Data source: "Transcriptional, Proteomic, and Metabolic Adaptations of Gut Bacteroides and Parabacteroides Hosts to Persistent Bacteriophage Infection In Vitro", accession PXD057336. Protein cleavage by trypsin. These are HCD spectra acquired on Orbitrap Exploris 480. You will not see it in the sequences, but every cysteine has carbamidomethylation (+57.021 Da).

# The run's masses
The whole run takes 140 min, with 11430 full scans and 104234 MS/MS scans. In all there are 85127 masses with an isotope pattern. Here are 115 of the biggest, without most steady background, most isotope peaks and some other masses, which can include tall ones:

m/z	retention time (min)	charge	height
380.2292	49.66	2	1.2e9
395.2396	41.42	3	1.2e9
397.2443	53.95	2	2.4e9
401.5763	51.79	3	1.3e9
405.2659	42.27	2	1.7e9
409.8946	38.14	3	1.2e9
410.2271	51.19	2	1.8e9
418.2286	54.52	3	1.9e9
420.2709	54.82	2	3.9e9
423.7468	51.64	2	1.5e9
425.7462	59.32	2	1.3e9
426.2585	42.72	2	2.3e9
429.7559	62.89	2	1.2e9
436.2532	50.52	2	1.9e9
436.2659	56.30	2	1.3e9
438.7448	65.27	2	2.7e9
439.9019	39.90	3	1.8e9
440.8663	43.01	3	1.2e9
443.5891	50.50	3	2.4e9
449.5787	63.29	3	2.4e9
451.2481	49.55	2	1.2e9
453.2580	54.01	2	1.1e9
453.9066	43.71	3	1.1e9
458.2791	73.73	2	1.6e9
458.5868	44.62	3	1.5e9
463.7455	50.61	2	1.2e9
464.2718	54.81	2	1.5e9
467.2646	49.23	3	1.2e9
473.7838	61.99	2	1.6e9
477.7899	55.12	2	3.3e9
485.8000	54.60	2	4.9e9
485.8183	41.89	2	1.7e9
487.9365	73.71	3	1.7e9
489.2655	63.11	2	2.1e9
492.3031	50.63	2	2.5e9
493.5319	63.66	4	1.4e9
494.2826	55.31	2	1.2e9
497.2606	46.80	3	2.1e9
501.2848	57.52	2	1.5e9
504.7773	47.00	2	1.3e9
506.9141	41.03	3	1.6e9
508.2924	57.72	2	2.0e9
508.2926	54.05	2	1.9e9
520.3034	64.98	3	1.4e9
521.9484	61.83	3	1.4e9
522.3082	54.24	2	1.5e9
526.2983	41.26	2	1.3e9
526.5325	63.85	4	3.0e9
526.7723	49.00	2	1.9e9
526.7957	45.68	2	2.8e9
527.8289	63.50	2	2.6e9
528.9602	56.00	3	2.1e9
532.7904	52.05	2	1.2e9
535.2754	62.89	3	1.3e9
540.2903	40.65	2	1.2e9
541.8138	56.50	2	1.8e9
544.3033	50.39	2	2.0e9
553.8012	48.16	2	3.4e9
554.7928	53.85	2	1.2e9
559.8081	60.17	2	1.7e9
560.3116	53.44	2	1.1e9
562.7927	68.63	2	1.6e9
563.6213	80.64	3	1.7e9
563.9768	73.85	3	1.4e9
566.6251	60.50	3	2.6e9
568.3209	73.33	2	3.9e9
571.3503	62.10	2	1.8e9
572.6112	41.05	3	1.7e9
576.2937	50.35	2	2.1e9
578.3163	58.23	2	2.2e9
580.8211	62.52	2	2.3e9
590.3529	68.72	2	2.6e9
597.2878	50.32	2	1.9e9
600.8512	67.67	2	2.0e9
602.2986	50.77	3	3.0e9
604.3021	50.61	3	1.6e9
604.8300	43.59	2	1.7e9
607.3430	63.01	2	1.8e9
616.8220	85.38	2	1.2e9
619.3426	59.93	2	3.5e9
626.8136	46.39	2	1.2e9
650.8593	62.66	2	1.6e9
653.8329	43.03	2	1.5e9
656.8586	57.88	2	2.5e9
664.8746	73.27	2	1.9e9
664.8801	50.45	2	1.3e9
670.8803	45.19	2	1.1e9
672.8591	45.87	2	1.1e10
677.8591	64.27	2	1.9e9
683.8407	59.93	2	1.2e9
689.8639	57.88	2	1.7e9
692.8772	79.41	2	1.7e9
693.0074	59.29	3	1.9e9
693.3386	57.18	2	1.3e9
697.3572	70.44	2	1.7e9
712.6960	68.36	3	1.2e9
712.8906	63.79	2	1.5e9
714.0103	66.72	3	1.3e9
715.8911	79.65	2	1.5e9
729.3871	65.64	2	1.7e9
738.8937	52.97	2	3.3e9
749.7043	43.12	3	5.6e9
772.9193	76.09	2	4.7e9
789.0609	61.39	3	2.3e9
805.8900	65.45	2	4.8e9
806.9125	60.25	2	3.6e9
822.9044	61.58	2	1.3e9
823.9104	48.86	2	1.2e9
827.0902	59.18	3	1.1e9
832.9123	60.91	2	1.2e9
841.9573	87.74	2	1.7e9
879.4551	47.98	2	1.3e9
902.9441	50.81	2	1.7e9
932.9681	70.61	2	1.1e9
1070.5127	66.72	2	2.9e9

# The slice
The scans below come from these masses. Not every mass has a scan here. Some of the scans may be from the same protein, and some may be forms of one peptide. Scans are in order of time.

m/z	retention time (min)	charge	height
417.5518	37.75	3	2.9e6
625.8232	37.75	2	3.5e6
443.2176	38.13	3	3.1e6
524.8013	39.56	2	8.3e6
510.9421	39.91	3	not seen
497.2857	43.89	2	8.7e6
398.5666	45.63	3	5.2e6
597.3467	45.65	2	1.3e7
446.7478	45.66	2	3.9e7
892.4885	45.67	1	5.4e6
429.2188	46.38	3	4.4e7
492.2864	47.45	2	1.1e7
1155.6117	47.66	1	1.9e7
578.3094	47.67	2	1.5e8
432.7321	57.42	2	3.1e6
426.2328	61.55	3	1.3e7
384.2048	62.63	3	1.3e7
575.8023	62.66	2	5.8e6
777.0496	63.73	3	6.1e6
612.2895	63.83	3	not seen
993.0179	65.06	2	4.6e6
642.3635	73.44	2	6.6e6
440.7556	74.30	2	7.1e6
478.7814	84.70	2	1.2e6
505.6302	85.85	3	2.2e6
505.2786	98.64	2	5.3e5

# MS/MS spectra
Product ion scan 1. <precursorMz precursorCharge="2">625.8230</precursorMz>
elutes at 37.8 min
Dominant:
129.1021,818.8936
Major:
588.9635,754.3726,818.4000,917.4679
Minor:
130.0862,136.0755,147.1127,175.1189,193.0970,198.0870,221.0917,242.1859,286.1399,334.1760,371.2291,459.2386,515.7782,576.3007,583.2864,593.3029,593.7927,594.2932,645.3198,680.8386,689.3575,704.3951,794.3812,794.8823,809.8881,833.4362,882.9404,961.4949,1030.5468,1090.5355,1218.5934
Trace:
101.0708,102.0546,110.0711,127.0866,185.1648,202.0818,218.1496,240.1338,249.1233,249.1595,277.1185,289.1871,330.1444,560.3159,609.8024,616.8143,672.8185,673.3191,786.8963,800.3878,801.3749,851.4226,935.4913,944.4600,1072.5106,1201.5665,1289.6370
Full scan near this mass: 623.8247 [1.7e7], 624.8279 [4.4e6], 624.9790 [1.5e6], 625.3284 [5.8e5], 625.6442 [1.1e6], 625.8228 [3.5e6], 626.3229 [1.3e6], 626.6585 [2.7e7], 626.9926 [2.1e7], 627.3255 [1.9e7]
Peptide call: GYIVEEEQKR (0.99)
Source protein: Putative N-acetyltransferase YafP (yafP, A0A6N2XCJ8, Bacteroides intestinalis)
Annotated peaks: imm(Q) = 101.0708, imm(E) = 102.0546, imm(Y) = 136.0755, y1 = 175.1189, a2 = 193.0970, b2 = 221.0917, b3 = 334.1760, y7++ = 459.2386, y8++ = 515.7782, y4 = 560.3159, parent-H2O++ = 616.8143, b6-H2O = 673.3191, y5 = 689.3575, y6-H2O = 800.3878, y6-NH3 = 801.3749, y6 = 818.4000, y7 = 917.4679, y8 = 1030.5468
Probably co-isolated: IKEFAAQEQEKSAEAAK, charge 3, m/z 626.66; its peaks: y1 = 147.1127, y2 = 218.1496, b2 = 242.1859, y3 = 289.1871, b3 = 371.2291, y6 = 576.3007, y7 = 704.3951, y8 = 833.4362, y9 = 961.4949, y10 = 1090.5355, y11 = 1218.5934, y12 = 1289.6370

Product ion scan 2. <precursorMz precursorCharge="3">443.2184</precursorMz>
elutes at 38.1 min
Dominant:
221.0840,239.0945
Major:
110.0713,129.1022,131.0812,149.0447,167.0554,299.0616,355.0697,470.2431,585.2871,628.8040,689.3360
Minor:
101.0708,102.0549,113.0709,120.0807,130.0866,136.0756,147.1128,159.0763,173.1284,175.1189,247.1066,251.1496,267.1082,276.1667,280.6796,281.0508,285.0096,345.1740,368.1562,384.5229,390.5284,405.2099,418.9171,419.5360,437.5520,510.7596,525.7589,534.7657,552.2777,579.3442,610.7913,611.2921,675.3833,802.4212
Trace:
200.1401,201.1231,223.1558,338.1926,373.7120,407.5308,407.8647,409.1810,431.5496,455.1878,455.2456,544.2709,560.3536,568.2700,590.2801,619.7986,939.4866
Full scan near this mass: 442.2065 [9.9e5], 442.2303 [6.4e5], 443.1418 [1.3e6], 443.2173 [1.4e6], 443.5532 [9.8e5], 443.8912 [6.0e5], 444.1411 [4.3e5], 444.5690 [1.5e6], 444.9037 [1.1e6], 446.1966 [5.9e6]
Peptide call: ASTEHLHFETR (0.99)
Source protein: Murein hydrolase activator NlpD (nlpD_2, A0A6N2V6Q2, Bacteroides intestinalis)
Annotated peaks: imm(E) = 102.0549, imm(H) = 110.0713, imm(F) = 120.0807, a2 = 131.0812, b2 = 159.0763, y1 = 175.1189, y2 = 276.1667, y5++ = 345.1740, int TEH = 368.1562, y9+++ = 390.5284, y3 = 405.2099, y10+++ = 419.5360, int STEH = 455.1878, y7++ = 470.2431, y8-H2O++ = 525.7589, y8++ = 534.7657, y4 = 552.2777, y9++ = 585.2871, y10-H2O++ = 619.7986, y10++ = 628.8040, y5 = 689.3360, y6 = 802.4212, y7 = 939.4866

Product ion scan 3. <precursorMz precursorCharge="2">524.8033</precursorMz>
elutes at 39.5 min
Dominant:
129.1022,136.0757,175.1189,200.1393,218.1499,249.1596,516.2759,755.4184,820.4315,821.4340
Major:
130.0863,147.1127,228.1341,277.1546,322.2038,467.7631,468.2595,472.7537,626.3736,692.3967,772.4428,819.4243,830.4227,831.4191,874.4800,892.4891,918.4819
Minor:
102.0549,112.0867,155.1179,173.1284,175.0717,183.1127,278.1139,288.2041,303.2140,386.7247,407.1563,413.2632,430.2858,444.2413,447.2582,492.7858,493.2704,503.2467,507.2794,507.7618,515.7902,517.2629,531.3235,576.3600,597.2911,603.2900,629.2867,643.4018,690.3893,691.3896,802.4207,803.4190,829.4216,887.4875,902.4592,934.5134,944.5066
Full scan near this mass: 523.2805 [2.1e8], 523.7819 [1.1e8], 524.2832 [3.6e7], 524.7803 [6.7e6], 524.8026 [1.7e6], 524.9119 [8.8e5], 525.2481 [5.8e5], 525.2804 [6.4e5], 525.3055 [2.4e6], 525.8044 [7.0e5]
Peptide call: LYENVVRR (0.90)
Source protein: Outer membrane protein assembly factor BamA (bamA, A0AAQ0LKD3, Bacteroides intestinalis)
Annotated peaks: imm(E) = 102.0549, imm(R-NH3) = 112.0867, imm(Y) = 136.0757, y1 = 175.1189, a2 = 249.1596, b2 = 277.1546, y5++ = 322.2038, y6++ = 386.7247, int YEN = 407.1563, y3-NH3 = 413.2632, y3 = 430.2858, y7++ = 468.2595, parent-H2O++ = 515.7902, y5-NH3 = 626.3736, y5 = 643.4018, y6-NH3 = 755.4184, y6 = 772.4428, b7 = 874.4800, y7-NH3 = 918.4819

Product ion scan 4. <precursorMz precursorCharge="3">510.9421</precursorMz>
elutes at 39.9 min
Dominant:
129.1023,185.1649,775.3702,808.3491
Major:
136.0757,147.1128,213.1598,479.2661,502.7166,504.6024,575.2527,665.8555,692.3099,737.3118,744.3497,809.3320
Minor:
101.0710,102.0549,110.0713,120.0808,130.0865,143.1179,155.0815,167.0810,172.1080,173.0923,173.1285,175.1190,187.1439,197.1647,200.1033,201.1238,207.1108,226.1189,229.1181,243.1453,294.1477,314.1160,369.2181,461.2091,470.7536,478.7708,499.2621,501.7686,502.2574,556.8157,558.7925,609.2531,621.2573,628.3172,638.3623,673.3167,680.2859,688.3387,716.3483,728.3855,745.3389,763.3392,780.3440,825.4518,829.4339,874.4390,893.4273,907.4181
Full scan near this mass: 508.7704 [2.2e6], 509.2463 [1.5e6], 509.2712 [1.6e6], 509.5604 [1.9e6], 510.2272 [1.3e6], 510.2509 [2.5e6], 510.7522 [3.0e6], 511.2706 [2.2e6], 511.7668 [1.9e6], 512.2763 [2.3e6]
Peptide call: QATINKVSINGNDR picked at isotope +1 (0.99)
Source protein: Outer membrane protein assembly factor BamA (bamA, A0AAQ0LKD3, Bacteroides intestinalis)
Annotated peaks: a1 = 101.0710, a2 = 172.1080, y1 = 175.1190, b2 = 200.1033, b7-H2O++ = 369.2181, y4 = 461.2091, y9++ = 501.7686, parent-H2O+++ = 504.6024, y10++ = 558.7925, y5 = 575.2527, b6-H2O = 638.3623, y12++ = 665.8555, y6 = 688.3387, y7 = 775.3702, b8-NH3 = 825.4518, y8 = 874.4390

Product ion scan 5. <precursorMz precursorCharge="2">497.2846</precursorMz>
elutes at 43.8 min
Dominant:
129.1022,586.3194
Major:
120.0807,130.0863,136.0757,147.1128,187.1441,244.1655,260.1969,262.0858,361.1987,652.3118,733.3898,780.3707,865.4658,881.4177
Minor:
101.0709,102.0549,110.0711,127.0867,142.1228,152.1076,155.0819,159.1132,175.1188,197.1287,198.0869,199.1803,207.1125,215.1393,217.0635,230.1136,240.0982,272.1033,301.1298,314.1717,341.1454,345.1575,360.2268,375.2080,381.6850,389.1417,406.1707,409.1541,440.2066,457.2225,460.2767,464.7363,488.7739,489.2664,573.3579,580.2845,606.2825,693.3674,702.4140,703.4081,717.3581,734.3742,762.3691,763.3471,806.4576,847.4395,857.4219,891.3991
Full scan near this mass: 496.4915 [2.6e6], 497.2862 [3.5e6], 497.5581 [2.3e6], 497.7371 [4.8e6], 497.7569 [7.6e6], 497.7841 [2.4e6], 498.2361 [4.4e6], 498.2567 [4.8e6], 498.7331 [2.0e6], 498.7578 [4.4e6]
Peptide call: KYEIAEIK (0.99)
Source protein: Outer membrane protein assembly factor BamA (bamA, A0AAQ0LKD3, Bacteroides intestinalis)
Annotated peaks: imm(E) = 102.0549, y1-H2O = 129.1022, y1-NH3 = 130.0863, imm(Y) = 136.0757, y1 = 147.1128, y2 = 260.1969, int EIA = 314.1717, y4 = 460.2767, parent-NH3++ = 488.7739, y5 = 573.3579, b6 = 734.3742, y7 = 865.4658
Probably co-isolated: M(ox)NFPENVK, charge 2, m/z 497.74; its peaks: b2 = 262.0858, y3 = 360.2268, b3 = 409.1541, y4 = 489.2664, y5 = 586.3194, y6 = 733.3898

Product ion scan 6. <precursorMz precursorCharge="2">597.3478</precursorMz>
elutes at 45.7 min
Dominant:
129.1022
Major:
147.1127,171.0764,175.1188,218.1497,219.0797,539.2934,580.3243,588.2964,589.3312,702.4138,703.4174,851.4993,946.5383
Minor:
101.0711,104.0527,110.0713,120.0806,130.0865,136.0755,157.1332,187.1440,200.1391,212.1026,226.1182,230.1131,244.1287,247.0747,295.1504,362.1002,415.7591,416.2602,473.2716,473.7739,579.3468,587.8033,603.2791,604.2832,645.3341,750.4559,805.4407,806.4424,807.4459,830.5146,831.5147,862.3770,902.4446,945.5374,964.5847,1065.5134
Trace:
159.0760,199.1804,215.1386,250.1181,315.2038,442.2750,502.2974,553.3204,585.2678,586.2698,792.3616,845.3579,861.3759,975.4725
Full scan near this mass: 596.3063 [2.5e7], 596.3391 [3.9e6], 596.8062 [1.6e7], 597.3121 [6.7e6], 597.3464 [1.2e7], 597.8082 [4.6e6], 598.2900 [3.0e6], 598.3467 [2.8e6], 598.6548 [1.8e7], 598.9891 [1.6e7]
Peptide call: ASAITSGAFIKK (0.99)
Source protein: Archaeal ATPase (BILFYP9_01633, A0A6N2TP93, Bacteroides intestinalis)
Annotated peaks: imm(F) = 120.0806, y1-H2O = 129.1022, y1-NH3 = 130.0865, y1 = 147.1127, b2 = 159.0760, b3-H2O = 212.1026, b3 = 230.1131, y11-NH3++ = 553.3204, b7 = 588.2964, y7 = 750.4559, y8 = 851.4993, y9 = 964.5847
Probably co-isolated: DMDKLSNGLAK, charge 2, m/z 596.31; its peaks: y2 = 218.1497, b2 = 247.0747, b3 = 362.1002, y5 = 502.2974, y6 = 589.3312, b5 = 603.2791, y7 = 702.4138, y8 = 830.5146, b8 = 861.3759, y9 = 945.5374

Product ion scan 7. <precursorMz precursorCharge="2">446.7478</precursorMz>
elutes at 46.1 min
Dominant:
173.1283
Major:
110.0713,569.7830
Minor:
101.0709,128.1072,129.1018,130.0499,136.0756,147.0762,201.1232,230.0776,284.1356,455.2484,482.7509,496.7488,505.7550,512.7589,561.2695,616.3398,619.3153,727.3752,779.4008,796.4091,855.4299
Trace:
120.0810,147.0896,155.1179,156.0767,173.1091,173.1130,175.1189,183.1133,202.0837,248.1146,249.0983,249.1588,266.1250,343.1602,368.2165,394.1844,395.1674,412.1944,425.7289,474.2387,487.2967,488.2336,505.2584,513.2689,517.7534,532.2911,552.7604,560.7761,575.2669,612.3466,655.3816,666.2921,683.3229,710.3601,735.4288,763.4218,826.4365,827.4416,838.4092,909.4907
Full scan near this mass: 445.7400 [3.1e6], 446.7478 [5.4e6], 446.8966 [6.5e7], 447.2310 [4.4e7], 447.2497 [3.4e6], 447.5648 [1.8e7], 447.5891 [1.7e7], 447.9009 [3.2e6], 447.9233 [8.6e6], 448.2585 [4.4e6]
Relative to scan 3, this peptide measures about 156.11 Da lighter. Shared peaks include that scan's y1. Shifted by that mass: that scan's y5 to 487.2967 (y4 here), y6 to 616.3398 (y5 here).
Peptide call: LYENVVR (0.90)
Source protein: Outer membrane protein assembly factor BamA (bamA, A0AAQ0LKD3, Bacteroides intestinalis)
Annotated peaks: imm(Y) = 136.0756, y1 = 175.1189, a2 = 249.1588, y4 = 487.2967, y5 = 616.3398, b5 = 619.3153, y6 = 779.4008
Probably co-isolated: TVNDLLRDQHQ, charge 3, m/z 446.90; its peaks: y1 = 147.0762, b2 = 201.1232, y2 = 284.1356, y3 = 412.1944, y5 = 683.3229, y6 = 796.4091, y7 = 909.4907

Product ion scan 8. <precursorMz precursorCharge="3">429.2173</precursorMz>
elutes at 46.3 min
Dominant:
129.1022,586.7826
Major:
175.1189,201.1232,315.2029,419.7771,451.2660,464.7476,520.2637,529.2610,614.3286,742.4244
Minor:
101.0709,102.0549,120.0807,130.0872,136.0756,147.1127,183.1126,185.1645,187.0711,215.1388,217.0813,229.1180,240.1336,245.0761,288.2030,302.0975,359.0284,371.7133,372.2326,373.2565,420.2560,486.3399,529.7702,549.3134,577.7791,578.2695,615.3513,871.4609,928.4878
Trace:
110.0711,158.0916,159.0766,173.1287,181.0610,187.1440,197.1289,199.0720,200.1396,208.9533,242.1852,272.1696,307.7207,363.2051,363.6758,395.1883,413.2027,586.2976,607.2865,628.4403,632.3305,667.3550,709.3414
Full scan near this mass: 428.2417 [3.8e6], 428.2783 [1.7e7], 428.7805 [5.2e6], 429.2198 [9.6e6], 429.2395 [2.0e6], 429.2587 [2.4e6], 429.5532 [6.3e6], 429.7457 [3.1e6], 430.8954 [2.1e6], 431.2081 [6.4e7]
Peptide call: IDEGEKYYLR (0.99)
Source protein: Outer membrane protein assembly factor BamA (bamA, A0AAQ0LKD3, Bacteroides intestinalis)
Annotated peaks: imm(E) = 102.0549, imm(Y) = 136.0756, y1-NH3 = 158.0916, int EG-CO = 159.0766, y1 = 175.1189, int EG = 187.0711, a2 = 201.1232, int DE-CO = 217.0813, b2 = 229.1180, int DE = 245.0761, y2 = 288.2030, int DEG = 302.0975, y5-NH3++ = 363.2051, y5++ = 371.7133, y3 = 451.2660, y7++ = 464.7476, y8-H2O++ = 520.2637, y9-H2O++ = 577.7791, y9-NH3++ = 578.2695, y9++ = 586.7826, y4 = 614.3286, y5 = 742.4244, y6 = 871.4609, y7 = 928.4878

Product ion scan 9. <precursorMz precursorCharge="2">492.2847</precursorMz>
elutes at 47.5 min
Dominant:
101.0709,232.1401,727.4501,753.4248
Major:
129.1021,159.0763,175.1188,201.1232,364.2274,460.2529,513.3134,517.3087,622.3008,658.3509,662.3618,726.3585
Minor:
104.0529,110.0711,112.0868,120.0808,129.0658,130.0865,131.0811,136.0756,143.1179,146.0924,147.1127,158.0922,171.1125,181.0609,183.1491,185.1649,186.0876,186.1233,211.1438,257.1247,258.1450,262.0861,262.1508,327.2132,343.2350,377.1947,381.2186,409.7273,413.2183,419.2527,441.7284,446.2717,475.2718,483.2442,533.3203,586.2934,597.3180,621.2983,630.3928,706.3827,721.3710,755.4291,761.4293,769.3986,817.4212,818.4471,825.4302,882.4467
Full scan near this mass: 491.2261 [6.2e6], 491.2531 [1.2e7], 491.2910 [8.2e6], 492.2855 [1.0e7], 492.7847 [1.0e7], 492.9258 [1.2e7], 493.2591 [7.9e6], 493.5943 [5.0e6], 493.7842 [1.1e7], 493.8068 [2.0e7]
Peptide call: AGQPIALTGR (0.99)
Source protein: Murein hydrolase activator NlpD (nlpD_2, A0A6N2V6Q2, Bacteroides intestinalis)
Annotated peaks: a2 = 101.0709, imm(R-NH3) = 112.0868, b2 = 129.0658, y1-NH3 = 158.0922, y1 = 175.1188, y2 = 232.1401, b3 = 257.1247, y7++ = 364.2274, y8-H2O++ = 419.2527, y4 = 446.2717, y5 = 517.3087, y6 = 630.3928, y7 = 727.4501

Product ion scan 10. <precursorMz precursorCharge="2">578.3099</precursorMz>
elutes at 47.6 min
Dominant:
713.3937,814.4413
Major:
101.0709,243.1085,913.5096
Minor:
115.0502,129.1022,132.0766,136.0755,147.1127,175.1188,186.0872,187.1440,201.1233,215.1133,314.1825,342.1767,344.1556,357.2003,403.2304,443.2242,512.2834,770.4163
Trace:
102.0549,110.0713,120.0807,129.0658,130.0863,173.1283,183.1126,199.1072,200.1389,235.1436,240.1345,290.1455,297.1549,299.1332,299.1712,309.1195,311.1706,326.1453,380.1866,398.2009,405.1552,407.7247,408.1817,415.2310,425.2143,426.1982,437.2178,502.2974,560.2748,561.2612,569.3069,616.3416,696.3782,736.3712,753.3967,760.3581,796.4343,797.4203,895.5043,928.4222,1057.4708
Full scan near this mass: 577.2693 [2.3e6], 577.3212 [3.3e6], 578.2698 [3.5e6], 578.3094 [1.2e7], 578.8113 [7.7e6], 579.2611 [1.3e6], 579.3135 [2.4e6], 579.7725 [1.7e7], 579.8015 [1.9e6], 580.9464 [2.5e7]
Peptide call: GGQVTPNVIDR (0.99)
Source protein: Outer membrane protein assembly factor BamA (bamA, A0AAQ0LKD3, Bacteroides intestinalis)
Annotated peaks: imm(Q) = 101.0709, b2 = 115.0502, int VT-CO = 173.1283, y1 = 175.1188, int VT-H2O = 183.1126, int GQ = 186.0872, int TP = 199.1072, int VT = 201.1233, a3 = 215.1133, b3 = 243.1085, y2 = 290.1455, int PNV = 311.1706, a4 = 314.1825, b4 = 342.1767, y6++ = 357.2003, y3 = 403.2304, y7++ = 407.7247, a5 = 415.2310, b5-H2O = 425.2143, b5-NH3 = 426.1982, b5 = 443.2242, y4 = 502.2974, y9-H2O++ = 512.2834, parent-H2O++ = 569.3069, y5 = 616.3416, y6 = 713.3937, y7-H2O = 796.4343, y7-NH3 = 797.4203, y7 = 814.4413, y8-H2O = 895.5043, y8 = 913.5096

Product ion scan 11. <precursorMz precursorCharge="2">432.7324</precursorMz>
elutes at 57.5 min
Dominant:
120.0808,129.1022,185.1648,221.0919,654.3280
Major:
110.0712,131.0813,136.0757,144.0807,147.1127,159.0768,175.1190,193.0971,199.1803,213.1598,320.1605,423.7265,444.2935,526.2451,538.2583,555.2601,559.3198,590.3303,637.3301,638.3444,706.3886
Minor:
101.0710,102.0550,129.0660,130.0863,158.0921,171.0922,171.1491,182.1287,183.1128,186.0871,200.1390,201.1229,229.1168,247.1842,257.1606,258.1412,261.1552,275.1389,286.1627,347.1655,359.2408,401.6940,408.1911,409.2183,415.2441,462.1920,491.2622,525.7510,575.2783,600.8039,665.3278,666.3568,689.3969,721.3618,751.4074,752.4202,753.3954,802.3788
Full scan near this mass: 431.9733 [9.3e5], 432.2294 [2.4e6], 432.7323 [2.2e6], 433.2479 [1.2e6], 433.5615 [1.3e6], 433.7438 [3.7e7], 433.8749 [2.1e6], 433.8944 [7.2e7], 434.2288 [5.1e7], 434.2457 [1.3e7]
Peptide call: SAFDGIVR (0.98)
Source protein: Murein hydrolase activator NlpD (nlpD_2, A0A6N2V6Q2, Bacteroides intestinalis)
Annotated peaks: imm(F) = 120.0808, a2 = 131.0813, y1-NH3 = 158.0921, b2 = 159.0768, y1 = 175.1190, y2-NH3 = 257.1606, parent-H2O++ = 423.7265, y4 = 444.2935, y5 = 559.3198, y6 = 706.3886

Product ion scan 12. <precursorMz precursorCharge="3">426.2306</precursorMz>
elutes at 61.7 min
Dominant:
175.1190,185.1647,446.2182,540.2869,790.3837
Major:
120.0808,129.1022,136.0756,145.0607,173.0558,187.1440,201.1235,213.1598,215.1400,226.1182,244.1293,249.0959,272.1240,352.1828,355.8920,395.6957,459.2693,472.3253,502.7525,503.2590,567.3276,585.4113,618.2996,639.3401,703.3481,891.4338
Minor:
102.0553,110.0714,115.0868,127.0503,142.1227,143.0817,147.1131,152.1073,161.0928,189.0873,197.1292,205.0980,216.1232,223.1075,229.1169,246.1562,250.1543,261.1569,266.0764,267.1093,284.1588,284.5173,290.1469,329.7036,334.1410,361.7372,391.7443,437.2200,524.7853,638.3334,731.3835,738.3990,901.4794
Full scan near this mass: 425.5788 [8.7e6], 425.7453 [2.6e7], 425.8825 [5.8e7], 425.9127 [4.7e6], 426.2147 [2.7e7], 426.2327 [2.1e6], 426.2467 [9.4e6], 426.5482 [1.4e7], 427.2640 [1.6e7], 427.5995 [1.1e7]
Peptide call: VEFGLLGHYNK (0.90)
Source protein: Outer membrane protein assembly factor BamA (bamA, A0AAQ0LKD3, Bacteroides intestinalis)
Annotated peaks: imm(E) = 102.0553, imm(H) = 110.0714, imm(F) = 120.0808, y1-H2O = 129.1022, imm(Y) = 136.0756, y1 = 147.1131, a2 = 201.1235, b2 = 229.1169, y2-NH3 = 244.1293, y2 = 261.1569, y9++ = 524.7853, y5 = 618.2996, y6 = 731.3835, y8 = 901.4794
Probably co-isolated: DGVLTSYLHDR, charge 3, m/z 425.88; its peaks: b2 = 173.0558, y1 = 175.1190, b3 = 272.1240, y2 = 290.1469, y4 = 540.2869, y5 = 703.3481, y6 = 790.3837, y7 = 891.4338

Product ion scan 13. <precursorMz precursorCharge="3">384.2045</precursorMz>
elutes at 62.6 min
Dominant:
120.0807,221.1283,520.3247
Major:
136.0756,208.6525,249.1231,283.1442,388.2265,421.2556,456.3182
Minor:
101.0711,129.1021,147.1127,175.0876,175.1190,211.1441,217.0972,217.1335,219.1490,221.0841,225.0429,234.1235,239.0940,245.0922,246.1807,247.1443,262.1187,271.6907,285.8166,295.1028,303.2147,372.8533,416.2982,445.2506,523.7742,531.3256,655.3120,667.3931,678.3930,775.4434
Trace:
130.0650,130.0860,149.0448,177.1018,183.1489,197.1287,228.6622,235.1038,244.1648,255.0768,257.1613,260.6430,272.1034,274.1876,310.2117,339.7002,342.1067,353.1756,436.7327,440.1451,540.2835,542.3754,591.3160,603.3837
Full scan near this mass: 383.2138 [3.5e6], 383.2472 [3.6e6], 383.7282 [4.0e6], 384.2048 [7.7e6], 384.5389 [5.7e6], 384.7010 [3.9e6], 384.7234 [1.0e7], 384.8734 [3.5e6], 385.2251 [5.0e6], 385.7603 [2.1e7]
Peptide call: NFNPFDLKR (0.99)
Source protein: Outer membrane protein assembly factor BamA (bamA, A0AAQ0LKD3, Bacteroides intestinalis)
Annotated peaks: imm(F) = 120.0807, y1 = 175.1190, y3++ = 208.6525, a2 = 234.1235, b2-NH3 = 245.0922, y4-H2O++ = 257.1613, b2 = 262.1187, y2 = 303.2147, y5++ = 339.7002, y6++ = 388.2265, y3 = 416.2982, y7-NH3++ = 436.7327, y7++ = 445.2506, y4 = 531.3256, y5 = 678.3930, y6 = 775.4434

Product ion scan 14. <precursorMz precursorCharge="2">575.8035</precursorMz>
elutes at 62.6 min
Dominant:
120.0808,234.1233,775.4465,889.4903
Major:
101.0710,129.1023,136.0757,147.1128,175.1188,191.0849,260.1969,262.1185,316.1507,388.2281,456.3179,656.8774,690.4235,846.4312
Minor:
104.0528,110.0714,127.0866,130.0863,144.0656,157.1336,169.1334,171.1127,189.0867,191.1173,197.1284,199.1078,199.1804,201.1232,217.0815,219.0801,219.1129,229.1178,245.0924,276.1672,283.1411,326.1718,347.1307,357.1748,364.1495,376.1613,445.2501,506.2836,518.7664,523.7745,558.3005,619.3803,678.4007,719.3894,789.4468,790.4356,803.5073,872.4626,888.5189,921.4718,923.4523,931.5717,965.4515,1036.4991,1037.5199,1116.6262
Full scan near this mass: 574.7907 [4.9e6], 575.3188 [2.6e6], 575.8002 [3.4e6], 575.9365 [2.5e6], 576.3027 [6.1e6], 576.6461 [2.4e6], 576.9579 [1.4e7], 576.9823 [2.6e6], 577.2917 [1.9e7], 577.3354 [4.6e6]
Same neutral mass as scan 13, in a different charge state and at about the same time. Shared peaks include that scan's b2, y1, y5, y6, y6++ and y7++.
Peptide call: NFNPFDLKR (0.98)
Source protein: Outer membrane protein assembly factor BamA (bamA, A0AAQ0LKD3, Bacteroides intestinalis)
Annotated peaks: imm(F) = 120.0808, y1 = 175.1188, a2 = 234.1233, b2-NH3 = 245.0924, b2 = 262.1185, b3 = 376.1613, y6++ = 388.2281, y7++ = 445.2501, y5 = 678.4007, y6 = 775.4465, y7-NH3 = 872.4626, y7 = 889.4903
Probably co-isolated: M(ox)AQIAYPVIK, charge 2, m/z 575.32; its peaks: y1 = 147.1128, b2 = 219.0801, y2 = 260.1969, y4 = 456.3179, y5 = 619.3803, y6 = 690.4235, y7 = 803.5073

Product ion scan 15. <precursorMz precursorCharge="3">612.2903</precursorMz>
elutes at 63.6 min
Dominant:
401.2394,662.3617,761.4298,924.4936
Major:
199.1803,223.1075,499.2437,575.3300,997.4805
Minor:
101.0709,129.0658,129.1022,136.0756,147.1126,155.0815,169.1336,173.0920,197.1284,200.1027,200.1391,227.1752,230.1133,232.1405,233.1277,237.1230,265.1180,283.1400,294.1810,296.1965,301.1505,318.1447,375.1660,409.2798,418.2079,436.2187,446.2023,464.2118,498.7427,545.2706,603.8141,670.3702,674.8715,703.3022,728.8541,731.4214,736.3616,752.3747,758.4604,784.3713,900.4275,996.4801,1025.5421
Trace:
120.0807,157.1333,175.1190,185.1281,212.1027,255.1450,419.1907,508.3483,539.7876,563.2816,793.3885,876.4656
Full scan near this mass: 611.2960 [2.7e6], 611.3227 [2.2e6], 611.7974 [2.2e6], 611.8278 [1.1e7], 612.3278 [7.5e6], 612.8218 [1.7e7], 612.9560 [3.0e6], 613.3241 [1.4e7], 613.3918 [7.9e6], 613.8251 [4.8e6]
Peptide call: no reliable match
Some peaks fit a peptide that may have been co-isolated: AGATYVSPFVGR, charge 2, m/z 612.82; its peaks: b2 = 129.0658, y1 = 175.1190, b3 = 200.1027, y2 = 232.1405, b4 = 301.1505, b5 = 464.2118, b6 = 563.2816, y5 = 575.3300, y6 = 662.3617, y7 = 761.4298, y8 = 924.4936, y9 = 1025.5421

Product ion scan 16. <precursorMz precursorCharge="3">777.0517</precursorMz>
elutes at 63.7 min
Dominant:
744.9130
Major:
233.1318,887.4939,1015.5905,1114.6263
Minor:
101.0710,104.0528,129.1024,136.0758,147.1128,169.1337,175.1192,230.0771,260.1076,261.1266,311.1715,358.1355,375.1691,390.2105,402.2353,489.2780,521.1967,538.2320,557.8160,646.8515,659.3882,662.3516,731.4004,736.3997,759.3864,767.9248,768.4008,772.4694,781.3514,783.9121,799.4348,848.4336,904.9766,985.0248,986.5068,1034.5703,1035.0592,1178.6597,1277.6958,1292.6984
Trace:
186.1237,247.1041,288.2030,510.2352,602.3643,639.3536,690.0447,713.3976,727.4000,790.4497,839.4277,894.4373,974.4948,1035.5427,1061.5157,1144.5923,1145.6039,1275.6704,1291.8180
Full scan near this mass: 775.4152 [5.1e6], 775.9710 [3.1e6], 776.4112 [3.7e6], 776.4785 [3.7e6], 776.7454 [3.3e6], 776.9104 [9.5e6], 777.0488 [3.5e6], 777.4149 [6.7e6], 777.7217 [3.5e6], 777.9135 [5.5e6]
Peptide call: NDQYIESTTYPNLKPYPTGK (0.99)
Source protein: Por secretion system protein (DWZ95_09555, A0A415NA85, Bacteroides intestinalis)
Annotated peaks: imm(Q) = 101.0710, y1-H2O = 129.1024, imm(Y) = 136.0758, y1 = 147.1128, y2-H2O = 186.1237, b2 = 230.0771, b3 = 358.1355, y4 = 402.2353, b4 = 521.1967, y10++ = 557.8160, y11++ = 639.3536, y6 = 662.3516, int PNLKPY = 713.3976, y14++ = 783.9121, y7 = 790.4497, y15-H2O++ = 839.4277, y15++ = 848.4336, y16++ = 904.9766, y17++ = 986.5068, y10 = 1114.6263, y11 = 1277.6958
Probably co-isolated: M(ox)INYKDLGLVNTR, charge 2, m/z 776.91; its peaks: y1 = 175.1192, b2 = 261.1266, b3 = 375.1691, y3 = 390.2105, y4 = 489.2780, b4 = 538.2320, y5 = 602.3643, y6 = 659.3882, y7 = 772.4694, b6 = 781.3514, y8 = 887.4939, b7 = 894.4373, y9 = 1015.5905, y10 = 1178.6597, y11 = 1292.6984

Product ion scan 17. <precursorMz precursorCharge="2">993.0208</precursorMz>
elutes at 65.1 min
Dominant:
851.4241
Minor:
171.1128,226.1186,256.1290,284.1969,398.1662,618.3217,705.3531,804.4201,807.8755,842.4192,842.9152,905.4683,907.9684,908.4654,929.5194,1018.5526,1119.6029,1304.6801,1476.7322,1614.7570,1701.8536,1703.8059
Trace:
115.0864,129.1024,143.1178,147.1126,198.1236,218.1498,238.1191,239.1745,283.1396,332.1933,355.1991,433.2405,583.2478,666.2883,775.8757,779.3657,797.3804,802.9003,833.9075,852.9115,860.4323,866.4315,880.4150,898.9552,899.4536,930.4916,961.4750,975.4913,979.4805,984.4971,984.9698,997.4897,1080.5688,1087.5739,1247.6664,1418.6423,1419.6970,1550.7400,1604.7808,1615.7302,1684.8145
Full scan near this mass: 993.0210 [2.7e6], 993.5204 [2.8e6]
Peptide call: GILPQGDGQTLTVSGQTNAK (0.99)
Source protein: Outer membrane protein assembly factor BamA (bamA, A0AAQ0LKD3, Bacteroides intestinalis)
Annotated peaks: y1-H2O = 129.1024, a2 = 143.1178, y1 = 147.1126, b2 = 171.1128, int PQ-CO = 198.1236, y2 = 218.1498, int PQ = 226.1186, int PQG = 283.1396, b3 = 284.1969, y3 = 332.1933, int PQGD = 398.1662, y4 = 433.2405, int PQGDGQ = 583.2478, y6 = 618.3217, y7 = 705.3531, y16++ = 802.9003, y8 = 804.4201, y17-H2O++ = 842.4192, y17-NH3++ = 842.9152, y17++ = 851.4241, b9 = 866.4315, y18-H2O++ = 898.9552, y18-NH3++ = 899.4536, y9 = 905.4683, y18++ = 907.9684, y18++ 13C = 908.4654, parent-NH3++ = 984.4971, y10 = 1018.5526, b11 = 1080.5688, y11 = 1119.6029, y12 = 1247.6664, y13 = 1304.6801, y14 = 1419.6970, y15 = 1476.7322, y16 = 1604.7808, y17-NH3 = 1684.8145, y17 = 1701.8536

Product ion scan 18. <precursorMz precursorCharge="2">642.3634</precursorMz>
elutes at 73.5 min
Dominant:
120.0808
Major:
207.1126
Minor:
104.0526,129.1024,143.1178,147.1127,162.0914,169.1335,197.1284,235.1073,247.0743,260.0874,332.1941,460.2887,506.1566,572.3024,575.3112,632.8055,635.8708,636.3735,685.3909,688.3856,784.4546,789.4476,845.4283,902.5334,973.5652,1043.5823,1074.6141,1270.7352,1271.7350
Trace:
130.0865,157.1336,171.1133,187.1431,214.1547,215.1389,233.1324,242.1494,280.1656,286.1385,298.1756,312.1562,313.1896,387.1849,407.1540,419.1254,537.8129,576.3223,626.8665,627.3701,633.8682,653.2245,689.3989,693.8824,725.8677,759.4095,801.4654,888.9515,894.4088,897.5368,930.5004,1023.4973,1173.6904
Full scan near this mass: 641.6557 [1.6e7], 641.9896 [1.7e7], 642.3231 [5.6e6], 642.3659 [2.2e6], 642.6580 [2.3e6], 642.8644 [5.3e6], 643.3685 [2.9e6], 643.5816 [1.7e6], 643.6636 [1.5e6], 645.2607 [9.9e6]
Peptide call: GIDTLVLPAGEAK (0.90)
Source protein: Por secretion system protein (DWZ95_09555, A0A415NA85, Bacteroides intestinalis)
Annotated peaks: y1-H2O = 129.1024, y1-NH3 = 130.0865, a2 = 143.1178, y1 = 147.1127, b2 = 171.1133, b3 = 286.1385, b4 = 387.1849, y6 = 572.3024, y7 = 685.3909, y8 = 784.4546, y9 = 897.5368
Probably co-isolated: FSGDMDPVTALTIDKGQK, charge 3, m/z 641.65; its peaks: b2 = 235.1073, y3 = 332.1941, b4 = 407.1540, y4 = 460.2887, y5 = 575.3112, b6 = 653.2245, y7 = 789.4476, y8 = 902.5334, y9 = 973.5652, y10 = 1074.6141, y12 = 1270.7352

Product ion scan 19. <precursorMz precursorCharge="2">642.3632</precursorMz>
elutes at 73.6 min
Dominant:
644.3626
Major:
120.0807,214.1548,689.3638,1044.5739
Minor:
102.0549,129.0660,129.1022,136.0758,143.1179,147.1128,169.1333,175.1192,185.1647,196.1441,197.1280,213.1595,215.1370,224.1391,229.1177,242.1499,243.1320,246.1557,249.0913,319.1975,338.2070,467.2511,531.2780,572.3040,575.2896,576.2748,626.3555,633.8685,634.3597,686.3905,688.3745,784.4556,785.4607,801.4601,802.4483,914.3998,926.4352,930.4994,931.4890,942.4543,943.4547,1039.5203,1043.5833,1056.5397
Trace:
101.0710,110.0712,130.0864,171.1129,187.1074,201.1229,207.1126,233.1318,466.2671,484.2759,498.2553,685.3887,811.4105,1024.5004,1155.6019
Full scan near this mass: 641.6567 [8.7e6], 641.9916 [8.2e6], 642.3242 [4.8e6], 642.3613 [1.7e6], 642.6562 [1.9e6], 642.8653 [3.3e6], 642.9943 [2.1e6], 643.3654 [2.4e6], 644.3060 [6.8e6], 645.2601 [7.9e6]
Same precursor as scan 18 and at about the same time. Recurring here: that scan's b2, y1, y6, y7 and y8.
Peptide call: GIDTLVLPAGEAK (0.90)
Source protein: Por secretion system protein (DWZ95_09555, A0A415NA85, Bacteroides intestinalis)
Annotated peaks: imm(E) = 102.0549, y1-H2O = 129.1022, y1-NH3 = 130.0864, a2 = 143.1179, y1 = 147.1128, b2 = 171.1129, y2-NH3 = 201.1229, y6 = 572.3040, y7 = 685.3887, y8 = 784.4556
Probably co-isolated: QILEIISQNAR, charge 2, m/z 642.87; its peaks: y1 = 175.1192, b2 = 242.1499, y2 = 246.1557, b4 = 484.2759, y5 = 575.2896, y6 = 688.3745, y7 = 801.4601, y8 = 930.4994, y9 = 1043.5833

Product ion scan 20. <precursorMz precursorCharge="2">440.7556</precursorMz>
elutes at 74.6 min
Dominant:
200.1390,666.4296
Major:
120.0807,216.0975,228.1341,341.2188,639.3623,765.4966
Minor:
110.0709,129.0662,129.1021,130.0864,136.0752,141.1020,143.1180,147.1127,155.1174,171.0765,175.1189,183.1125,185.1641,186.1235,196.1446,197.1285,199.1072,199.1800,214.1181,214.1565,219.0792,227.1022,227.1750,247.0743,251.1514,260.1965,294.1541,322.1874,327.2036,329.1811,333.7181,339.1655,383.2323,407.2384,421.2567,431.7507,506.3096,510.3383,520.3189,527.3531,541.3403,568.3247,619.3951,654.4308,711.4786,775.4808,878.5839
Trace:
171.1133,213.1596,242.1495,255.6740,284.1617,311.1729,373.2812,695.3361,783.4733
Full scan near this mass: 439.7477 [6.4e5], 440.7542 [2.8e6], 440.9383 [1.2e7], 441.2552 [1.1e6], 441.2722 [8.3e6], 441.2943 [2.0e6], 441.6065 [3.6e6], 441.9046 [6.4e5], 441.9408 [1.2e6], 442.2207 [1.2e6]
Peptide call: QLAFVFR (0.90)
Source protein: Por secretion system protein (DWZ95_09555, A0A415NA85, Bacteroides intestinalis)
Annotated peaks: imm(F) = 120.0807, y1 = 175.1189, a2 = 214.1565, b2 = 242.1495, y2 = 322.1874, y3 = 421.2567, parent-H2O++ = 431.7507, y4 = 568.3247, y5 = 639.3623
Probably co-isolated: NITNLVGVHLLK, charge 3, m/z 440.94; its peaks: y1 = 147.1127, b2 = 228.1341, y2 = 260.1965, b3 = 329.1811, y3 = 373.2812, y4 = 510.3383, y6 = 666.4296, y7 = 765.4966, y8 = 878.5839

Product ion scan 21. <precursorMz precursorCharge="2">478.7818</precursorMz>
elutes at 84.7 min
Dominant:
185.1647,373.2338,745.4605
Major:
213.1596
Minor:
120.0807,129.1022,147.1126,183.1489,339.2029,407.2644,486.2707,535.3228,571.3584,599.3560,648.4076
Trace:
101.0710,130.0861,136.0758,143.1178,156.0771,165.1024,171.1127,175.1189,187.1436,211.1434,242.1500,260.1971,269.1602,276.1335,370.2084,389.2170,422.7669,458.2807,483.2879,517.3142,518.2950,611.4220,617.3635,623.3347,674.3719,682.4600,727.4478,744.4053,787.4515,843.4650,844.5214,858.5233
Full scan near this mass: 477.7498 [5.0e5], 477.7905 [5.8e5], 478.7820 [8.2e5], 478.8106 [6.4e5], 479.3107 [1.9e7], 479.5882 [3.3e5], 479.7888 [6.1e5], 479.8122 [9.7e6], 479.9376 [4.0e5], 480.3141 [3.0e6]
Peptide call: IVNFLTLH (0.99)
Source protein: DUF4143 domain-containing protein (EAJ06_07960, A0A4Q5HGZ9, Bacteroides intestinalis)
Annotated peaks: imm(F) = 120.0807, y1 = 156.0771, a2 = 185.1647, b2 = 213.1596, y4++ = 242.1500, y2 = 269.1602, y3 = 370.2084, y4 = 483.2879, y6 = 744.4053, y7 = 843.4650
Probably co-isolated: IVPLQFLK, charge 2, m/z 479.31; its peaks: y1 = 147.1126, y2 = 260.1971, y3 = 407.2644, y4 = 535.3228, y5 = 648.4076, y6 = 745.4605

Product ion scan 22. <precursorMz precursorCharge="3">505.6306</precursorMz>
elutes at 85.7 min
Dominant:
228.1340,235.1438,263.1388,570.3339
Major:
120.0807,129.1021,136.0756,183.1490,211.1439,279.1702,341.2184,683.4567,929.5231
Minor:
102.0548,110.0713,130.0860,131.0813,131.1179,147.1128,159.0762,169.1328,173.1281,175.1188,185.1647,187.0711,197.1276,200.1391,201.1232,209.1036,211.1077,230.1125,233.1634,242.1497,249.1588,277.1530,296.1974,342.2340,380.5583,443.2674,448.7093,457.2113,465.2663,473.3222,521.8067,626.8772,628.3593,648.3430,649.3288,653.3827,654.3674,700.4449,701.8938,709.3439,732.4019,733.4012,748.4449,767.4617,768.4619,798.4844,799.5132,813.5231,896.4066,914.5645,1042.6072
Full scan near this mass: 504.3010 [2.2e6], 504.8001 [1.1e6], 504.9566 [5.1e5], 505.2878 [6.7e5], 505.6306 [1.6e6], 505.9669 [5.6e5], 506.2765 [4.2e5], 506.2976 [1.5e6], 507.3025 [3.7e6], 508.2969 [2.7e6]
Peptide call: VYIPLMDPIAVKR (0.99)
Source protein: Outer membrane protein assembly factor BamA (bamA, A0AAQ0LKD3, Bacteroides intestinalis)
Annotated peaks: imm(Y) = 136.0756, y1 = 175.1188, a2 = 235.1438, b2 = 263.1388, y6++ = 342.2340, y10+++ = 380.5583, int PLMD = 457.2113, y8++ = 465.2663, y4 = 473.3222, y9++ = 521.8067, y10++ = 570.3339, y11++ = 626.8772, y6 = 683.4567, y7 = 798.4844, y8 = 929.5231, y9 = 1042.6072

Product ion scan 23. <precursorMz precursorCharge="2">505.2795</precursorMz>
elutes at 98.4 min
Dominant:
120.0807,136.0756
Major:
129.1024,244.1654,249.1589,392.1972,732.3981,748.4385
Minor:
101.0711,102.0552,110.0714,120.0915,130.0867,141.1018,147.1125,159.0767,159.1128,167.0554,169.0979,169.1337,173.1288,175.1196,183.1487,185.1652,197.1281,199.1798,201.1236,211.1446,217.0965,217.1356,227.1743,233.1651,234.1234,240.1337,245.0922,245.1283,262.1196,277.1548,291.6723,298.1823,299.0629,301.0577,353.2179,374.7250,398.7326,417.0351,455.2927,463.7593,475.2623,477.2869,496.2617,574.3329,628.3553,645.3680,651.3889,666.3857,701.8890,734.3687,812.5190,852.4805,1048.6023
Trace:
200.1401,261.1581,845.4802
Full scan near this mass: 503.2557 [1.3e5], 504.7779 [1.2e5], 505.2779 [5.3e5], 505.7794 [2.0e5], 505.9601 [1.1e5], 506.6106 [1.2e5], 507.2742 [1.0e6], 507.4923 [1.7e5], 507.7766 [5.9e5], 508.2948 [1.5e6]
Peptide call: none found
Some peaks fit a peptide that may have been co-isolated: YLSAVVNSR, charge 2, m/z 504.78; its peaks: y1 = 175.1196, b2 = 277.1548, y4 = 475.2623, y5 = 574.3329, y6 = 645.3680, y7 = 732.3981, y8 = 845.4802

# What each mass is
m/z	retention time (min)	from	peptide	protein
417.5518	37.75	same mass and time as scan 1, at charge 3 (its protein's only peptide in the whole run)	GYIVEEEQKR	yafP (rests on one peptide)
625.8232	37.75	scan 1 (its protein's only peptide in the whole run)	GYIVEEEQKR	yafP (rests on one peptide)
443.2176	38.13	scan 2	ASTEHLHFETR	Murein hydrolase activator NlpD (A0A6N2V6Q2)
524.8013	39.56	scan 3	LYENVVRR	bamA
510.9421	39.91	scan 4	QATINKVSINGNDR picked at isotope +1	bamA
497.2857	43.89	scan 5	KYEIAEIK	bamA
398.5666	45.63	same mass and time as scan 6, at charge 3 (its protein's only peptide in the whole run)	ASAITSGAFIKK	Archaeal ATPase (A0A6N2TP93) (rests on one peptide)
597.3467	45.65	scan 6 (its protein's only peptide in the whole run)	ASAITSGAFIKK	Archaeal ATPase (A0A6N2TP93) (rests on one peptide)
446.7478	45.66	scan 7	LYENVVR	bamA
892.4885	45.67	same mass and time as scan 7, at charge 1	LYENVVR	bamA
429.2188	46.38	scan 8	IDEGEKYYLR	bamA
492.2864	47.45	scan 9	AGQPIALTGR	Murein hydrolase activator NlpD (A0A6N2V6Q2)
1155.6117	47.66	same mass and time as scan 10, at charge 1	GGQVTPNVIDR	bamA
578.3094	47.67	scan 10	GGQVTPNVIDR	bamA
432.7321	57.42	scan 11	SAFDGIVR	Murein hydrolase activator NlpD (A0A6N2V6Q2)
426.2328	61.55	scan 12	VEFGLLGHYNK	bamA
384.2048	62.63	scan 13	NFNPFDLKR	bamA
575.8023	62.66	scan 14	NFNPFDLKR	bamA
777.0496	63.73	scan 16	NDQYIESTTYPNLKPYPTGK	Por secretion system protein (A0A415NA85)
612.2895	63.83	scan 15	no label	-
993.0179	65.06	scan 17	GILPQGDGQTLTVSGQTNAK	bamA
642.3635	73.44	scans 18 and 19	GIDTLVLPAGEAK	Por secretion system protein (A0A415NA85)
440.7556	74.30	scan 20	QLAFVFR	Por secretion system protein (A0A415NA85)
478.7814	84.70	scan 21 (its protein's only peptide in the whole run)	IVNFLTLH	DUF4143 domain-containing protein (A0A4Q5HGZ9) (rests on one peptide)
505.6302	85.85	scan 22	VYIPLMDPIAVKR	bamA
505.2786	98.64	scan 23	no label	-

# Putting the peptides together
- Scans 2, 9 and 11: 3 peptides of Murein hydrolase activator NlpD (nlpD_2, A0A6N2V6Q2, Bacteroides intestinalis). These scans cover residues 92-99, 139-148 and 152-162 of its 208 residues.
- Scans 3, 4, 5, 7, 8, 10, 12, 13, 14, 17 and 22: 10 peptides of Outer membrane protein assembly factor BamA (bamA, A0AAQ0LKD3, Bacteroides intestinalis). These scans cover residues 47-54, 150-160, 290-299, 379-400, 496-515, 713-725, 733-743 and 826-834 of its 880 residues.
- Scans 16, 18, 19 and 20: 3 peptides of Por secretion system protein (DWZ95_09555, A0A415NA85, Bacteroides intestinalis). These scans cover residues 117-123, 330-349 and 883-895 of its 944 residues.